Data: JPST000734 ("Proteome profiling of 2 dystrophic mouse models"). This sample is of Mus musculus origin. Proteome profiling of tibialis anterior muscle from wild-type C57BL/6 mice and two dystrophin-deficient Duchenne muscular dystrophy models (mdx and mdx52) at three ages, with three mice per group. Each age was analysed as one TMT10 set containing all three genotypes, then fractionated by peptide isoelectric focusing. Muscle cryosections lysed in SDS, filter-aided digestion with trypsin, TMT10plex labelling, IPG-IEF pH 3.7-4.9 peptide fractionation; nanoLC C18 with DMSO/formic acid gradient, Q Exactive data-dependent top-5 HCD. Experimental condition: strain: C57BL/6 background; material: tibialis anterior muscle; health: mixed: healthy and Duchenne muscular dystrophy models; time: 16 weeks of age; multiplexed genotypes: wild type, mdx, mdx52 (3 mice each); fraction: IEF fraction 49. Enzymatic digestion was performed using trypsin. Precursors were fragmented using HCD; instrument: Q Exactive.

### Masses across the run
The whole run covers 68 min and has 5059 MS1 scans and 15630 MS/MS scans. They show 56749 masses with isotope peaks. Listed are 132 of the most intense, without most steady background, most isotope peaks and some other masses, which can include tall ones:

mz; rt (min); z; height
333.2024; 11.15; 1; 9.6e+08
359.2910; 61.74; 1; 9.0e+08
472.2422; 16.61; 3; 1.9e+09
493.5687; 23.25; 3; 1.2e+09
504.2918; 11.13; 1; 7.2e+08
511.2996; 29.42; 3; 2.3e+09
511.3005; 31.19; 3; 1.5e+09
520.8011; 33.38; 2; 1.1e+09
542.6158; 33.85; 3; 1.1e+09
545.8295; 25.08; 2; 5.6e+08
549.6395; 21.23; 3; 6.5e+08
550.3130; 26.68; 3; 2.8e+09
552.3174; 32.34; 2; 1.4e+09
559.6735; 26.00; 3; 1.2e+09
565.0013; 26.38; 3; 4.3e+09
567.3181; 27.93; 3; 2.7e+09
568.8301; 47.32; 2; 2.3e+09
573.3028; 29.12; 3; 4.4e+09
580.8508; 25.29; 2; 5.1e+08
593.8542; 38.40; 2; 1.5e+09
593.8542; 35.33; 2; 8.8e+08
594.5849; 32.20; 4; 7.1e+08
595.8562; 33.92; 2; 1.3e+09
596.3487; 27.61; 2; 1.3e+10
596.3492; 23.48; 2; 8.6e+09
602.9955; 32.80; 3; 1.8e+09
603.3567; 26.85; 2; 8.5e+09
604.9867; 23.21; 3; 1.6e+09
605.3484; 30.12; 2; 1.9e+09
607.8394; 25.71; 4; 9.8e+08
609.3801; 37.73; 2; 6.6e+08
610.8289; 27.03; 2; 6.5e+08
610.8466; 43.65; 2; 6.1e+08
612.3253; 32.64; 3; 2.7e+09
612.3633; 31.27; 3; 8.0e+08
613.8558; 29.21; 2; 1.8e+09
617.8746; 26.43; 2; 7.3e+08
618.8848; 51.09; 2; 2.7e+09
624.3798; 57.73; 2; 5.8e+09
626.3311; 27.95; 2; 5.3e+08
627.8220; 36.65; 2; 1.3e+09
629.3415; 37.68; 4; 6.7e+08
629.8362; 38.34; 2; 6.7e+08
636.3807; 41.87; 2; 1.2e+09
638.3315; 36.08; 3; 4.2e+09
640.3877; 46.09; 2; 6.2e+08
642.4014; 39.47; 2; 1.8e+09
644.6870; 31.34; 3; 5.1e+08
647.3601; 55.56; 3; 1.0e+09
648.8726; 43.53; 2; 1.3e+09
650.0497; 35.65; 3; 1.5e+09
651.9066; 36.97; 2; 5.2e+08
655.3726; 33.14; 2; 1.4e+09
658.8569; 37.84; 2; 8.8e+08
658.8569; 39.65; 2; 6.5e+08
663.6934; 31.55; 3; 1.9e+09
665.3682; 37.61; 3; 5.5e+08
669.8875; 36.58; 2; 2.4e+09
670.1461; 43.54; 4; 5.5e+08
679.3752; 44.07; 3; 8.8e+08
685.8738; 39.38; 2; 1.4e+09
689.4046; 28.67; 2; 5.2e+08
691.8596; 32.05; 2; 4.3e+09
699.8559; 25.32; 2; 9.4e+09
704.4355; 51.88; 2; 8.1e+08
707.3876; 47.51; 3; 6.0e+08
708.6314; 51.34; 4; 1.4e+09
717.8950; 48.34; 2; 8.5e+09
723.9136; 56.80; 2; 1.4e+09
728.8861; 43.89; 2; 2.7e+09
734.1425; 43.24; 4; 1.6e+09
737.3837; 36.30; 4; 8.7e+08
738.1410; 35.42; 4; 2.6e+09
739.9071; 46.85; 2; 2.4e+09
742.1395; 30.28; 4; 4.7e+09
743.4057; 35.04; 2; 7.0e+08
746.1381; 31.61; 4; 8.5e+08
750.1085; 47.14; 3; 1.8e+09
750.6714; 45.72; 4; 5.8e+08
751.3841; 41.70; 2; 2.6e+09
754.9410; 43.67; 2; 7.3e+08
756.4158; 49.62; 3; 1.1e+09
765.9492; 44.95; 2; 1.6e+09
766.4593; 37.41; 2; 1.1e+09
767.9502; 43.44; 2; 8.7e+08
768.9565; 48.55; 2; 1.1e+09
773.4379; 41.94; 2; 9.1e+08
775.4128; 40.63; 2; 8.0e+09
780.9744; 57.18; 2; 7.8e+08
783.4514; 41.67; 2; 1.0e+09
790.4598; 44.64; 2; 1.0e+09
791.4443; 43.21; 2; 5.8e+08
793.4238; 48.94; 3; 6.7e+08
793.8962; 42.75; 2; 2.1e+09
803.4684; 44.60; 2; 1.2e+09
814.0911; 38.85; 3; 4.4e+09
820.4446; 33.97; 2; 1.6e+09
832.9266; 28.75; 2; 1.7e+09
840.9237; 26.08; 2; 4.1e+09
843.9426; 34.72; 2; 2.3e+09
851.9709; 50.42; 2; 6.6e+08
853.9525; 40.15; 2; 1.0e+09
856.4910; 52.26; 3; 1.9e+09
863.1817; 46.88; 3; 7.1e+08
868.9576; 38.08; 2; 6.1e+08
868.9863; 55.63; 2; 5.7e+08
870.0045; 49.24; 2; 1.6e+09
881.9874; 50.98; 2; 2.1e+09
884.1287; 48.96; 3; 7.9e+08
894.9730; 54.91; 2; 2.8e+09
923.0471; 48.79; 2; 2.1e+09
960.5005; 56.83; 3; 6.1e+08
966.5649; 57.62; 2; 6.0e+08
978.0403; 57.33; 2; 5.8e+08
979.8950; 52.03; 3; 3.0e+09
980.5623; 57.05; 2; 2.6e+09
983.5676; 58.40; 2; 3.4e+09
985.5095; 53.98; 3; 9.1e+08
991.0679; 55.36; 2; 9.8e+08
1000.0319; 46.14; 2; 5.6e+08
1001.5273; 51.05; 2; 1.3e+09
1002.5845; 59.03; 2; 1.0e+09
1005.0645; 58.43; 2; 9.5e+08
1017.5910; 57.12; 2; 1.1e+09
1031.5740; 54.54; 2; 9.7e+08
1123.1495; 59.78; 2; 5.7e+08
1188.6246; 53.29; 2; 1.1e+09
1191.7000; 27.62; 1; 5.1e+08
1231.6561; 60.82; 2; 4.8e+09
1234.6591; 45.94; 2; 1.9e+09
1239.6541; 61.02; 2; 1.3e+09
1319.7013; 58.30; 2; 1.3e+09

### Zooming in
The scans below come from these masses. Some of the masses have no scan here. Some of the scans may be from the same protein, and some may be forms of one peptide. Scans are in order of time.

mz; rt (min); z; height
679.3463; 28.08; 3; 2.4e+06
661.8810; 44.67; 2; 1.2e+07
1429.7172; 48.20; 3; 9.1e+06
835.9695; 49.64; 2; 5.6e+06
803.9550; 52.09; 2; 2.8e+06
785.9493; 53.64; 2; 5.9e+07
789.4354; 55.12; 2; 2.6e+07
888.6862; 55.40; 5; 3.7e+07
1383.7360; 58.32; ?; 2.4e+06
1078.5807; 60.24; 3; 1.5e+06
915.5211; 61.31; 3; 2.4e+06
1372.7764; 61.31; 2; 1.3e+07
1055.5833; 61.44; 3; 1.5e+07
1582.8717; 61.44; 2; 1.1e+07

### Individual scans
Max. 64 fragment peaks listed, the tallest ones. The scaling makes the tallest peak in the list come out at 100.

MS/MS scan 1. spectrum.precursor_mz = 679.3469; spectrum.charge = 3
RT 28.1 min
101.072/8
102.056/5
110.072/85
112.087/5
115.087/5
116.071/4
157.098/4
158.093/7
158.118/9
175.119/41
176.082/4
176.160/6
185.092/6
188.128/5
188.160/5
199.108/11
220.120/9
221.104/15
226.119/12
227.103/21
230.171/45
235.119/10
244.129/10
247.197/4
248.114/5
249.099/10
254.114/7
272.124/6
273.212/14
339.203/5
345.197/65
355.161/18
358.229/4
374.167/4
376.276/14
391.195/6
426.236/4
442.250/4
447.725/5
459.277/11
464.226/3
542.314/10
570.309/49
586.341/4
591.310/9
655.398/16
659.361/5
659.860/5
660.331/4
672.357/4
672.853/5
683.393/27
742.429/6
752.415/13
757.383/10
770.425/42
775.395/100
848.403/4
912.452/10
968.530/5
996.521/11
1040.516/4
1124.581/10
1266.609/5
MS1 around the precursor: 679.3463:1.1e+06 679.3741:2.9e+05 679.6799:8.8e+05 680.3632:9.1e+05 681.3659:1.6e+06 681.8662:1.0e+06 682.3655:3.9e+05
Plausible peptides:
* [TMT6plex]-DPQLSPEQHPSSLSER (confidence 0.99)
Protein: Cordon-bleu protein-like 1 (Cobll1, Q3UMF0)
Peaks accounted for:
- y7, 775.395
- immonium H, 110.072
- b1, 345.197
- b3, 570.309
- tag ion, 230.171
- b5, 770.425
- y1, 175.119
- b4, 683.393
- internal-PE, 227.103
- internal-PEQ, 355.161
- a4, 655.398
- b5-H2O, 752.415
- internal-PQ, 226.119
- internal-PE-CO, 199.108
- b7, 996.521
- y4-NH3++, 244.129
- b8, 1124.581
- internal-HP, 235.119
- y8, 912.452
- y7-H2O, 757.383
- a3, 542.314
- y5, 591.310
- immonium Q, 101.072
- y1-NH3, 158.093
- internal-PSS-H2O, 254.114
- internal-SP, 185.092
- a5, 742.429
- internal-PSS, 272.124
- y3, 391.195
- internal-PQL, 339.203
- immonium R-NH3, 112.087
- y8-H2O++, 447.725
- y11, 1266.609
- a7, 968.530
- immonium E, 102.056
- b2, 442.250
- internal-SP-CO, 157.098
- y3-NH3, 374.167
- internal-PQLS, 426.236
- y6-H2O, 660.331
- y9, 1040.516

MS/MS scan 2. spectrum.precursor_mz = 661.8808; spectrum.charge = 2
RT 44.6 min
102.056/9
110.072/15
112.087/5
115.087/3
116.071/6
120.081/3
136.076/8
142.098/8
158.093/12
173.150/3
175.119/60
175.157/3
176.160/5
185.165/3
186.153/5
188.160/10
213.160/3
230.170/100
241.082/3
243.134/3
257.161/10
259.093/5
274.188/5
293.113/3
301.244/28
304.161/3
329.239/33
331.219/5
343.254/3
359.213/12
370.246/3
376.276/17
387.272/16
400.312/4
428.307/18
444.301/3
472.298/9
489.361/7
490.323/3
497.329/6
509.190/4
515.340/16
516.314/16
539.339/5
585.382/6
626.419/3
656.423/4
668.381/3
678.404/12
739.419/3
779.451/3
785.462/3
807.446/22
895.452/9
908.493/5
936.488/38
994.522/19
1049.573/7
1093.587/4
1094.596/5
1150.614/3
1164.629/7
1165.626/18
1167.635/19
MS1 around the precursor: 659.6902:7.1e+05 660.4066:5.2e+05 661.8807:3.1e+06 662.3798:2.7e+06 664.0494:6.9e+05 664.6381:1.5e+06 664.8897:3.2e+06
Plausible peptides:
* [TMT6plex]-VVSYEEIVR (confidence 0.99)
Protein: ATP-dependent translocase ABCB1 (Abcb1a, P21447)
Peaks accounted for:
- tag ion, 230.170
- y1, 175.119
- b6, 936.488
- b1, 329.239
- a1, 301.244
- b5, 807.446
- y8, 994.522
- b2, 428.307
- y4, 516.314
- y3, 387.272
- b3, 515.340
- y1-NH3, 158.093
- b4, 678.404
- y2-NH3, 257.161
- immonium E, 102.056
- y7, 895.452
- immonium Y, 136.076
- b7, 1049.573
- b3-H2O, 497.329
- immonium R-NH3, 112.087
- internal-EE, 259.093
- a6, 908.493
- y2, 274.188
- a2, 400.312
- internal-SYEE, 509.190
- internal-EE-H2O, 241.082
- internal-IV-CO, 185.165
- internal-IV, 213.160
- internal-YE, 293.113
- a5, 779.451
- y3-NH3, 370.246
- internal-EI, 243.134

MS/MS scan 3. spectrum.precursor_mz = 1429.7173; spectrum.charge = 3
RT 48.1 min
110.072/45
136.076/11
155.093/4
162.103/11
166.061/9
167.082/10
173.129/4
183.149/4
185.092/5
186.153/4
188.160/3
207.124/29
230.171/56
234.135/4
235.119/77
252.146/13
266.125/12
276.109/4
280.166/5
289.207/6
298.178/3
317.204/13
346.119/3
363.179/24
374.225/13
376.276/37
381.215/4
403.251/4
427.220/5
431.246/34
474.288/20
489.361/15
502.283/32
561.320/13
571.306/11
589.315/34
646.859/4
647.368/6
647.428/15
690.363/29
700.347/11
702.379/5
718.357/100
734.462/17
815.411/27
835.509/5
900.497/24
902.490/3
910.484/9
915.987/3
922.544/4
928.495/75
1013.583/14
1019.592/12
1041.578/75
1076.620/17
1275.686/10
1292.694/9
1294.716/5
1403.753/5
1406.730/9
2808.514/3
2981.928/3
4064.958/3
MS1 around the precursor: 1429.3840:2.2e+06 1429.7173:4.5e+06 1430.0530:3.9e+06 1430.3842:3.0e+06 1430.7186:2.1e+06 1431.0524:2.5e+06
Plausible peptides:
* [TMT6plex]-SGGASEPLLPHQPSLETQLYC[Carbamidomethyl]GQAEGGSEGPSTSGTLK[TMT6plex] as its M+1 isotope (confidence 0.98)
Protein: Band 3 anion transport protein (Slc4a1, P04919)
Peaks accounted for:
- b6, 718.357
- internal-PH, 235.119
- b8, 928.495
- b9, 1041.578
- tag ion, 230.171
- immonium H, 110.072
- y1, 376.276
- b5, 589.315
- b3, 431.246
- b4, 502.283
- a6, 690.363
- internal-PH-CO, 207.124
- b7, 815.411
- internal-PHQ, 363.179
- a8, 900.497
- a4, 474.288
- y5, 734.462
- y9, 1076.620
- y4, 647.428
- y2, 489.361
- a9, 1013.583
- b2, 374.225
- a5, 561.320
- b1, 317.204
- internal-HQ, 266.125
- y8, 1019.592
- immonium Y, 136.076
- b5-H2O, 571.306
- b6-H2O, 700.347
- internal-PS-H2O, 167.082
- b11, 1275.686
- b8-H2O, 910.484
- y13, 1406.730
- y11, 1292.694
- a1, 289.207
- b12++, 702.379
- y6, 835.509
- internal-PS, 185.092
- b12, 1403.753
- internal-SEPL, 427.220
- internal-PSL-H2O, 280.166
- a3, 403.251
- y7, 922.544
- internal-C[Carbamidomethyl]GQ, 346.119
- internal-PSL, 298.178

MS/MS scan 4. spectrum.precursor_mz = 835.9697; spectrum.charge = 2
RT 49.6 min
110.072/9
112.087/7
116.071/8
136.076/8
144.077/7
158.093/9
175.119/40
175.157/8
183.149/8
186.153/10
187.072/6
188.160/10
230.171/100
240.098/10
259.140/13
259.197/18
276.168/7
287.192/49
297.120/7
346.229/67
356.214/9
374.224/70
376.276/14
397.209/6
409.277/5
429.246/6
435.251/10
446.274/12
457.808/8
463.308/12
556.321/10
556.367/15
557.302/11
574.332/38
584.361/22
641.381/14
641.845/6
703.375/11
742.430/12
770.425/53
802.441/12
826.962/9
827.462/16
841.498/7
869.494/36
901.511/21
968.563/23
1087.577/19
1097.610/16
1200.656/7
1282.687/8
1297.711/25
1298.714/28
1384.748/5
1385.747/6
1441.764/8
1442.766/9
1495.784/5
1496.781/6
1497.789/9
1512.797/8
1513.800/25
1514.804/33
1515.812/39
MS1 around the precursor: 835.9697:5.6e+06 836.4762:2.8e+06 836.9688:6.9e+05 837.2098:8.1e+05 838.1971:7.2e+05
Plausible peptides:
* [TMT6plex]-GSPLGEVVEQGLTR (confidence 0.99)
Protein: Small ribosomal subunit protein mS29 (Dap3, Q9ER88)
Peaks accounted for:
- tag ion, 230.171
- b2, 374.224
- a2, 346.229
- b6, 770.425
- b1, 287.192
- y1, 175.119
- y5, 574.332
- b7, 869.494
- y12 13C, 1298.714
- y12, 1297.711
- b8, 968.563
- b4, 584.361
- y8, 901.511
- y10, 1087.577
- a1, 259.197
- precursor-NH3++, 827.462
- b9, 1097.610
- a4, 556.367
- b5, 641.381
- y2-NH3, 259.140
- y4, 446.274
- y7, 802.441
- a6, 742.430
- y5-NH3, 557.302
- y6, 703.375
- y5-H2O, 556.321
- precursor-H2O++, 826.962
- y1-NH3, 158.093
- b2-H2O, 356.214
- b11, 1282.687
- y2, 276.168
- a7, 841.498
- immonium R-NH3, 112.087
- y11, 1200.656
- y13 13C, 1385.747
- y4-NH3, 429.246
- internal-PLGE, 397.209
- internal-GE, 187.072
- y13, 1384.748

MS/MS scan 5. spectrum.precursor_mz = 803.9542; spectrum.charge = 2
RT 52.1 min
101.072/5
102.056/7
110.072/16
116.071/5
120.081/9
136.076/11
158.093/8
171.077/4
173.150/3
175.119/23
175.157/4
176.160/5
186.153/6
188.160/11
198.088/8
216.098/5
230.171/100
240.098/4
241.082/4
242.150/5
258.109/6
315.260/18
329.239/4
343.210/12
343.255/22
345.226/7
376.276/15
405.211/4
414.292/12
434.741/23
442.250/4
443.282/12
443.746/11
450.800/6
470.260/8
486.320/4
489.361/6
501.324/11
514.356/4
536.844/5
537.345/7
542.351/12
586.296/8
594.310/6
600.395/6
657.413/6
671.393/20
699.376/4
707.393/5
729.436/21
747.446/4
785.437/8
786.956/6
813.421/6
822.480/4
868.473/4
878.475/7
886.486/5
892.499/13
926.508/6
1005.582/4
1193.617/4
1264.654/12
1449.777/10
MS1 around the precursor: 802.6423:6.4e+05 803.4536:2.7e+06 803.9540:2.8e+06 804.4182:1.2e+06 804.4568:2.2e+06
Plausible peptides:
* [TMT6plex]-IASVEYLQEVAR (confidence 0.99)
Protein: E3 ubiquitin-protein ligase RNF213 (Rnf213, E9Q555)
Peaks accounted for:
- tag ion, 230.171
- y1, 175.119
- b1, 343.255
- b5, 729.436
- a1, 315.260
- b6, 892.499
- y11, 1264.654
- b2, 414.292
- immonium Y, 136.076
- b3, 501.324
- internal-LQEV, 470.260
- y1-NH3, 158.093
- y7, 878.475
- y3, 345.226
- immonium E, 102.056
- b4, 600.395
- immonium Q, 101.072
- y10, 1193.617
- internal-YLQ, 405.211
- b7, 1005.582

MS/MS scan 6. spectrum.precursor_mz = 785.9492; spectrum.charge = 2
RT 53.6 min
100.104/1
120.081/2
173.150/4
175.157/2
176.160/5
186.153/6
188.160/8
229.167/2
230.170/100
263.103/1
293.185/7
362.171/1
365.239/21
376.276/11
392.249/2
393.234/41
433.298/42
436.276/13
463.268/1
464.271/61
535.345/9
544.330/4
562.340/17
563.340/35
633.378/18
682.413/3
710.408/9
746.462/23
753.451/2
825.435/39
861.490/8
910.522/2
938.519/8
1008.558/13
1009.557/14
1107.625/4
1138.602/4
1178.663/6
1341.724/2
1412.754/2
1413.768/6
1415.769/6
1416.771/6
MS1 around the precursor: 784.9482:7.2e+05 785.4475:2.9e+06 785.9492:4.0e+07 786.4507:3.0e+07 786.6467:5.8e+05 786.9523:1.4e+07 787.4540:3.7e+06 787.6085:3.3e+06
Plausible peptides:
* [TMT6plex]-YAVFDLAEGK[TMT6plex] (confidence 0.99)
Protein: Myomesin 2 (Myom2, Q14BI5)
Peaks accounted for:
- tag ion, 230.170
- b2, 464.271
- y2, 433.298
- b1, 393.234
- b5, 825.435
- b3, 563.340
- y5, 746.462
- a1, 365.239
- y4, 633.378
- y3, 562.340
- b7, 1009.557
- a2, 436.276
- y7, 1008.558
- y1, 376.276
- b4, 710.408
- a3, 535.345
- b6, 938.519
- y6, 861.490
- y9, 1178.663
- y8, 1107.625
- y3-H2O, 544.330
- b8, 1138.602
- a4, 682.413
- immonium F, 120.081
- a6, 910.522
- internal-FD, 263.103
- internal-VFD, 362.171

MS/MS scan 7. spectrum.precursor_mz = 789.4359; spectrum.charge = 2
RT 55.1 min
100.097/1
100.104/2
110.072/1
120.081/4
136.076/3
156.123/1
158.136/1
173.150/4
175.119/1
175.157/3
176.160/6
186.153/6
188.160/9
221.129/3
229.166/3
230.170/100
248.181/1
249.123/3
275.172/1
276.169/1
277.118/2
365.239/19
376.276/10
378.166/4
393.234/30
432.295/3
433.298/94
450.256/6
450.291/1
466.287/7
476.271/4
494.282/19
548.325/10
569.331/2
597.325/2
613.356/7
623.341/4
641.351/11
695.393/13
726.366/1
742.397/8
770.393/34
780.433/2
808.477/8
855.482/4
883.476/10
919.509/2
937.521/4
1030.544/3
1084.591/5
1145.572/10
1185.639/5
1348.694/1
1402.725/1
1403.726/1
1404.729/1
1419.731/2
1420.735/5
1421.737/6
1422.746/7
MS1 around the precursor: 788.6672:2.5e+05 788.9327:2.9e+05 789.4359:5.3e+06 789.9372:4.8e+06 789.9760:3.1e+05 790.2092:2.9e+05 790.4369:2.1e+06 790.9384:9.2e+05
Plausible peptides:
* [TMT6plex]-YTFEIFDGK[TMT6plex] (confidence 0.99)
Protein: Myomesin 2 (Myom2, Q14BI5)
Peaks accounted for:
- tag ion, 230.170
- y2, 433.298
- b4, 770.393
- b1, 393.234
- b2, 494.282
- a1, 365.239
- y4, 695.393
- b3, 641.351
- b7, 1145.572
- y3, 548.325
- b5, 883.476
- y1, 376.276
- a4, 742.397
- y5, 808.477
- a3, 613.356
- a2, 466.287
- y8, 1185.639
- y7, 1084.591
- immonium F, 120.081
- y6, 937.521
- internal-TFE, 378.166
- b2-H2O, 476.271
- b3-H2O, 623.341
- a5, 855.482
- b6, 1030.544
- internal-TF-CO, 221.129
- immonium Y, 136.076
- internal-TF, 249.123
- y6-H2O, 919.509
- precursor-H2O++, 780.433
- internal-FE, 277.118

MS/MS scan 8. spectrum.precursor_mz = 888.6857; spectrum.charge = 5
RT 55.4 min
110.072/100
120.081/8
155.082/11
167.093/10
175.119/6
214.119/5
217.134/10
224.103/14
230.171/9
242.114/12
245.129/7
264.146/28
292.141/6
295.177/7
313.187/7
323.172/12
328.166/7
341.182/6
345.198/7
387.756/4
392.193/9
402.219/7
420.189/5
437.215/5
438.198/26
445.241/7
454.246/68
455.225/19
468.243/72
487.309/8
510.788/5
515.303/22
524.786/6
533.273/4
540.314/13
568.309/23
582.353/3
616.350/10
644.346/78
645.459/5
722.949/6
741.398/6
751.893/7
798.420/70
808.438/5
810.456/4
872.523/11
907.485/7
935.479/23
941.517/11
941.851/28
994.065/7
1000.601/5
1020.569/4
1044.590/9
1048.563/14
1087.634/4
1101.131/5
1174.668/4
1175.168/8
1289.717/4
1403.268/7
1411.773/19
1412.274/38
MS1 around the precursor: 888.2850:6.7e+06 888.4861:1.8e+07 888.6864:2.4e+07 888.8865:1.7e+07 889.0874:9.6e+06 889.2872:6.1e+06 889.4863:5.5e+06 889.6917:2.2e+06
Plausible peptides:
* [TMT6plex]-DGIEPGHIPGSVNIPFTEFLTNEGLEK[TMT6plex]SPEEIK[TMT6plex]R as its M+2 isotope (confidence 0.99)
Protein: 3-mercaptopyruvate sulfurtransferase (Mpst, Q99J99)
Peaks accounted for:
- immonium H, 110.072
- b4, 644.346
- b7++, 468.243
- b6, 798.420
- y20++ 13C, 1412.274
- y20+++ 13C, 941.851
- internal-PGSVNI, 568.309
- b7, 935.479
- b3, 515.303
- internal-PGSVN, 455.225
- y20++, 1411.773
- b8, 1048.563
- internal-PGS-H2O, 224.103
- internal-PGS, 242.114
- internal-PG, 155.082
- y20+++, 941.517
- y11++, 872.523
- a4, 616.350
- internal-PF-CO, 217.134
- tag ion, 230.171
- y14++, 1044.590
- a3, 487.309
- immonium F, 120.081
- y16++ 13C, 1175.168
- b2, 402.219
- y13++, 994.065
- b1, 345.198
- internal-PF, 245.129
- b13++, 751.893
- a7, 907.485
- y20-NH3++, 1403.268
- y8++, 722.949
- y1, 175.119
- internal-PGH, 292.141
- internal-PGSV, 341.182
- b5, 741.398
- b8++, 524.786
- internal-VN, 214.119
- y6, 1000.601
- y3, 645.459
- y15++, 1101.131
- b14++, 808.438
- y7, 1087.634
- y16++, 1174.668
- y18++, 1289.717
- a8, 1020.569
- y4++, 387.756

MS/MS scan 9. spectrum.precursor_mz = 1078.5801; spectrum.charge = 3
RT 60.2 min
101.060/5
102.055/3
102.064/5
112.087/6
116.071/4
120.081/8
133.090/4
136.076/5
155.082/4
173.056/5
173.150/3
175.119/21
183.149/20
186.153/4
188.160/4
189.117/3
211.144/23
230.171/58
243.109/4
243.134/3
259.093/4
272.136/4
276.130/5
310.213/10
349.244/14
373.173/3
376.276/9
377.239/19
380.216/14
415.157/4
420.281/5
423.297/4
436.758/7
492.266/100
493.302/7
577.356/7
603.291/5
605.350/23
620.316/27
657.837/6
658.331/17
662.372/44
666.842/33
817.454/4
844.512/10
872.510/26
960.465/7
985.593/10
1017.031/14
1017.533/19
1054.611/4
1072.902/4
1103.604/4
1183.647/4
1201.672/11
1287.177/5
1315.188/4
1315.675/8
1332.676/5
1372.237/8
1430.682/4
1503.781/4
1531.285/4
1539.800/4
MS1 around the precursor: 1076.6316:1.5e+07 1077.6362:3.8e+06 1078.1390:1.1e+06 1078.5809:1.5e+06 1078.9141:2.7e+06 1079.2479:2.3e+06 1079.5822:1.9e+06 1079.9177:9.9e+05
Plausible peptides:
* [TMT6plex]-FDLGPLLSEPLVLYN[Deamidated]QNLSNRPSFNR (confidence 0.90)
Protein: Myozenin-1 (Myoz1, Q9JK37)
Peaks accounted for:
- b2, 492.266
- tag ion, 230.171
- b4, 662.372
- y11++, 666.842
- y5, 620.316
- b6, 872.510
- b3, 605.350
- internal-PL, 211.144
- y1, 175.119
- internal-PL-CO, 183.149
- y17++ 13C, 1017.533
- b1, 377.239
- y11-NH3++, 658.331
- y17++, 1017.031
- a1, 349.244
- b9, 1201.672
- a6, 844.512
- internal-PLV, 310.213
- b7, 985.593
- immonium F, 120.081
- y8-NH3, 960.465
- a3, 577.356
- y11-H2O++, 657.837
- immonium R-NH3, 112.087
- y11, 1332.676
- immonium Y, 136.076
- y5-NH3, 603.291
- internal-QN, 243.109
- b8-H2O, 1054.611
- internal-GP, 155.082
- y2-NH3, 272.136
- internal-PLVL, 423.297
- y23++, 1315.188
- b9-H2O, 1183.647
- precursor-NH3+++, 1072.902
- y12-NH3, 1430.682
- immonium E, 102.055

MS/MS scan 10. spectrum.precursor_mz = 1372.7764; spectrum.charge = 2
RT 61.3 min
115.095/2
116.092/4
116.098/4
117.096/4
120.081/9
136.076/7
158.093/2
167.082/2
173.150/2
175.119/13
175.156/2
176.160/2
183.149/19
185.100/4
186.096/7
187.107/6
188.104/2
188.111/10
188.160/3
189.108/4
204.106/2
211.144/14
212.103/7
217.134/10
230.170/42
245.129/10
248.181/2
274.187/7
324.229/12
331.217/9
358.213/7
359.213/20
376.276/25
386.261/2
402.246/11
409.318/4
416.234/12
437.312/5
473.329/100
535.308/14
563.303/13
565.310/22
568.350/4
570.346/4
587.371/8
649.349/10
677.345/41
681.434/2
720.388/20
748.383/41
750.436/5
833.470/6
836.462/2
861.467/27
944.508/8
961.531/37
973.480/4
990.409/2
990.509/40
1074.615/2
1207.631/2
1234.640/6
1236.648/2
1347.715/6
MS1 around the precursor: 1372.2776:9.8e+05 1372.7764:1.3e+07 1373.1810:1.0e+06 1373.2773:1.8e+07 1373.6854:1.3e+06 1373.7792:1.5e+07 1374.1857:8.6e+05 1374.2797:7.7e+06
Plausible peptides:
* [TMT6plex]-EGFNALEPFLPILIPNYNPK[TMT6plex] (confidence 0.99)
Protein: Small ribosomal subunit protein mS29 (Dap3, Q9ER88)
Peaks accounted for:
- y2, 473.329
- tag ion, 230.170
- b4, 677.345
- b5, 748.383
- b7, 990.509
- y6, 961.531
- b6, 861.467
- y1, 376.276
- b1, 359.213
- a5, 720.388
- internal-LP-CO, 183.149
- internal-LP, 211.144
- a3, 535.308
- b3, 563.303
- internal-LPI, 324.229
- b2, 416.234
- a4, 649.349
- internal-PF, 245.129
- internal-PF-CO, 217.134
- immonium F, 120.081
- a1, 331.217
- y6-NH3, 944.508
- y3, 587.371
- internal-PFL, 358.213
- internal-PN, 212.103
- immonium Y, 136.076
- b9, 1234.640
- a6, 833.470
- b10, 1347.715
- y4, 750.436
- internal-LPIL, 437.312
- b7-NH3, 973.480
- y3-NH3, 570.346
- internal-PFLPI, 568.350
- internal-PFLPIL, 681.434
- y7, 1074.615

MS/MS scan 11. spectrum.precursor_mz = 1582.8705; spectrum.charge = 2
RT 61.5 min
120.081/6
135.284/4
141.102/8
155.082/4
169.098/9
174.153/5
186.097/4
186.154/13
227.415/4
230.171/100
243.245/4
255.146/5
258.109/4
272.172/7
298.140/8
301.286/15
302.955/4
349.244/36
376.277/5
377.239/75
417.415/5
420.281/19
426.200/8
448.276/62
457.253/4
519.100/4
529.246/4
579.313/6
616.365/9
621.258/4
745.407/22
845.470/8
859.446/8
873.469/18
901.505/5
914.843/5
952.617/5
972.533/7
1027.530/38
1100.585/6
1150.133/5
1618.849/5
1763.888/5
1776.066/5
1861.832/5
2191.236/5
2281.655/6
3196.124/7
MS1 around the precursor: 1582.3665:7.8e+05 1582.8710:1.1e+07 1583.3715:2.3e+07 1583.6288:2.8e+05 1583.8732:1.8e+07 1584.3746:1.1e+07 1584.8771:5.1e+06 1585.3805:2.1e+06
Plausible peptides:
* [TMT6plex]-FAPAEQVQGVVVTLLNLEPAPGFTANPR (confidence 0.90)
Protein: Cartilage intermediate layer protein 2 (Cilp2, D3Z7H8)
Peaks accounted for:
- tag ion, 230.171
- b1, 377.239
- b2, 448.276
- y10, 1027.530
- a1, 349.244
- b5, 745.407
- a2, 420.281
- b6, 873.469
- b4, 616.365
- internal-AP, 169.098
- a6, 845.470
- internal-PAE, 298.140
- internal-AP-CO, 141.102
- y8, 859.446
- internal-PAEQ, 426.200
- b7, 972.533
- y2, 272.172
- immonium F, 120.081
- b8, 1100.585
- y2-NH3, 255.146
- y4, 457.253
- internal-PG, 155.082
- internal-EQ, 258.109

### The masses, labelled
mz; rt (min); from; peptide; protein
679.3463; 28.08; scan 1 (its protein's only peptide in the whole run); [TMT6plex]-DPQLSPEQHPSSLSER; Cobll1 (rests on one peptide)
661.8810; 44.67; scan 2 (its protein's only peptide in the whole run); [TMT6plex]-VVSYEEIVR; Abcb1a (rests on one peptide)
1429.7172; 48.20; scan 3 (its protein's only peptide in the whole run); [TMT6plex]-SGGASEPLLPHQPSLETQLYC[Carbamidomethyl]GQAEGGSEGPSTSGTLK[TMT6plex] as its M+1 isotope; Slc4a1 (rests on one peptide)
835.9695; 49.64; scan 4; [TMT6plex]-GSPLGEVVEQGLTR; Dap3
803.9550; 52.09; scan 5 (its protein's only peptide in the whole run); [TMT6plex]-IASVEYLQEVAR; Rnf213 (rests on one peptide)
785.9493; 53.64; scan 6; [TMT6plex]-YAVFDLAEGK[TMT6plex]; Myom2
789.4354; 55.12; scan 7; [TMT6plex]-YTFEIFDGK[TMT6plex]; Myom2
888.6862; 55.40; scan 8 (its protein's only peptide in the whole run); [TMT6plex]-DGIEPGHIPGSVNIPFTEFLTNEGLEK[TMT6plex]SPEEIK[TMT6plex]R as its M+2 isotope; Mpst (rests on one peptide)
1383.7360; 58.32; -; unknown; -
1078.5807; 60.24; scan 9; [TMT6plex]-FDLGPLLSEPLVLYN[Deamidated]QNLSNRPSFNR; Myoz1
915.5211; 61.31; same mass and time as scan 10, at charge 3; [TMT6plex]-EGFNALEPFLPILIPNYNPK[TMT6plex]; Dap3
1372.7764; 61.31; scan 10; [TMT6plex]-EGFNALEPFLPILIPNYNPK[TMT6plex]; Dap3
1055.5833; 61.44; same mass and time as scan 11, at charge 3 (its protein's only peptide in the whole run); [TMT6plex]-FAPAEQVQGVVVTLLNLEPAPGFTANPR; Cilp2 (rests on one peptide)
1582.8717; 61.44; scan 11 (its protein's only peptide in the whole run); [TMT6plex]-FAPAEQVQGVVVTLLNLEPAPGFTANPR; Cilp2 (rests on one peptide)

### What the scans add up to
- Scans 4 and 10: 2 peptides of Small ribosomal subunit protein mS29 (Dap3, Q9ER88). These scans cover residues 212-225 and 325-344 of its 391 residues.
- Scans 6 and 7: 2 peptides of Myomesin 2 (Myom2, Q14BI5). These scans cover residues 570-579 and 1301-1309 of its 1463 residues.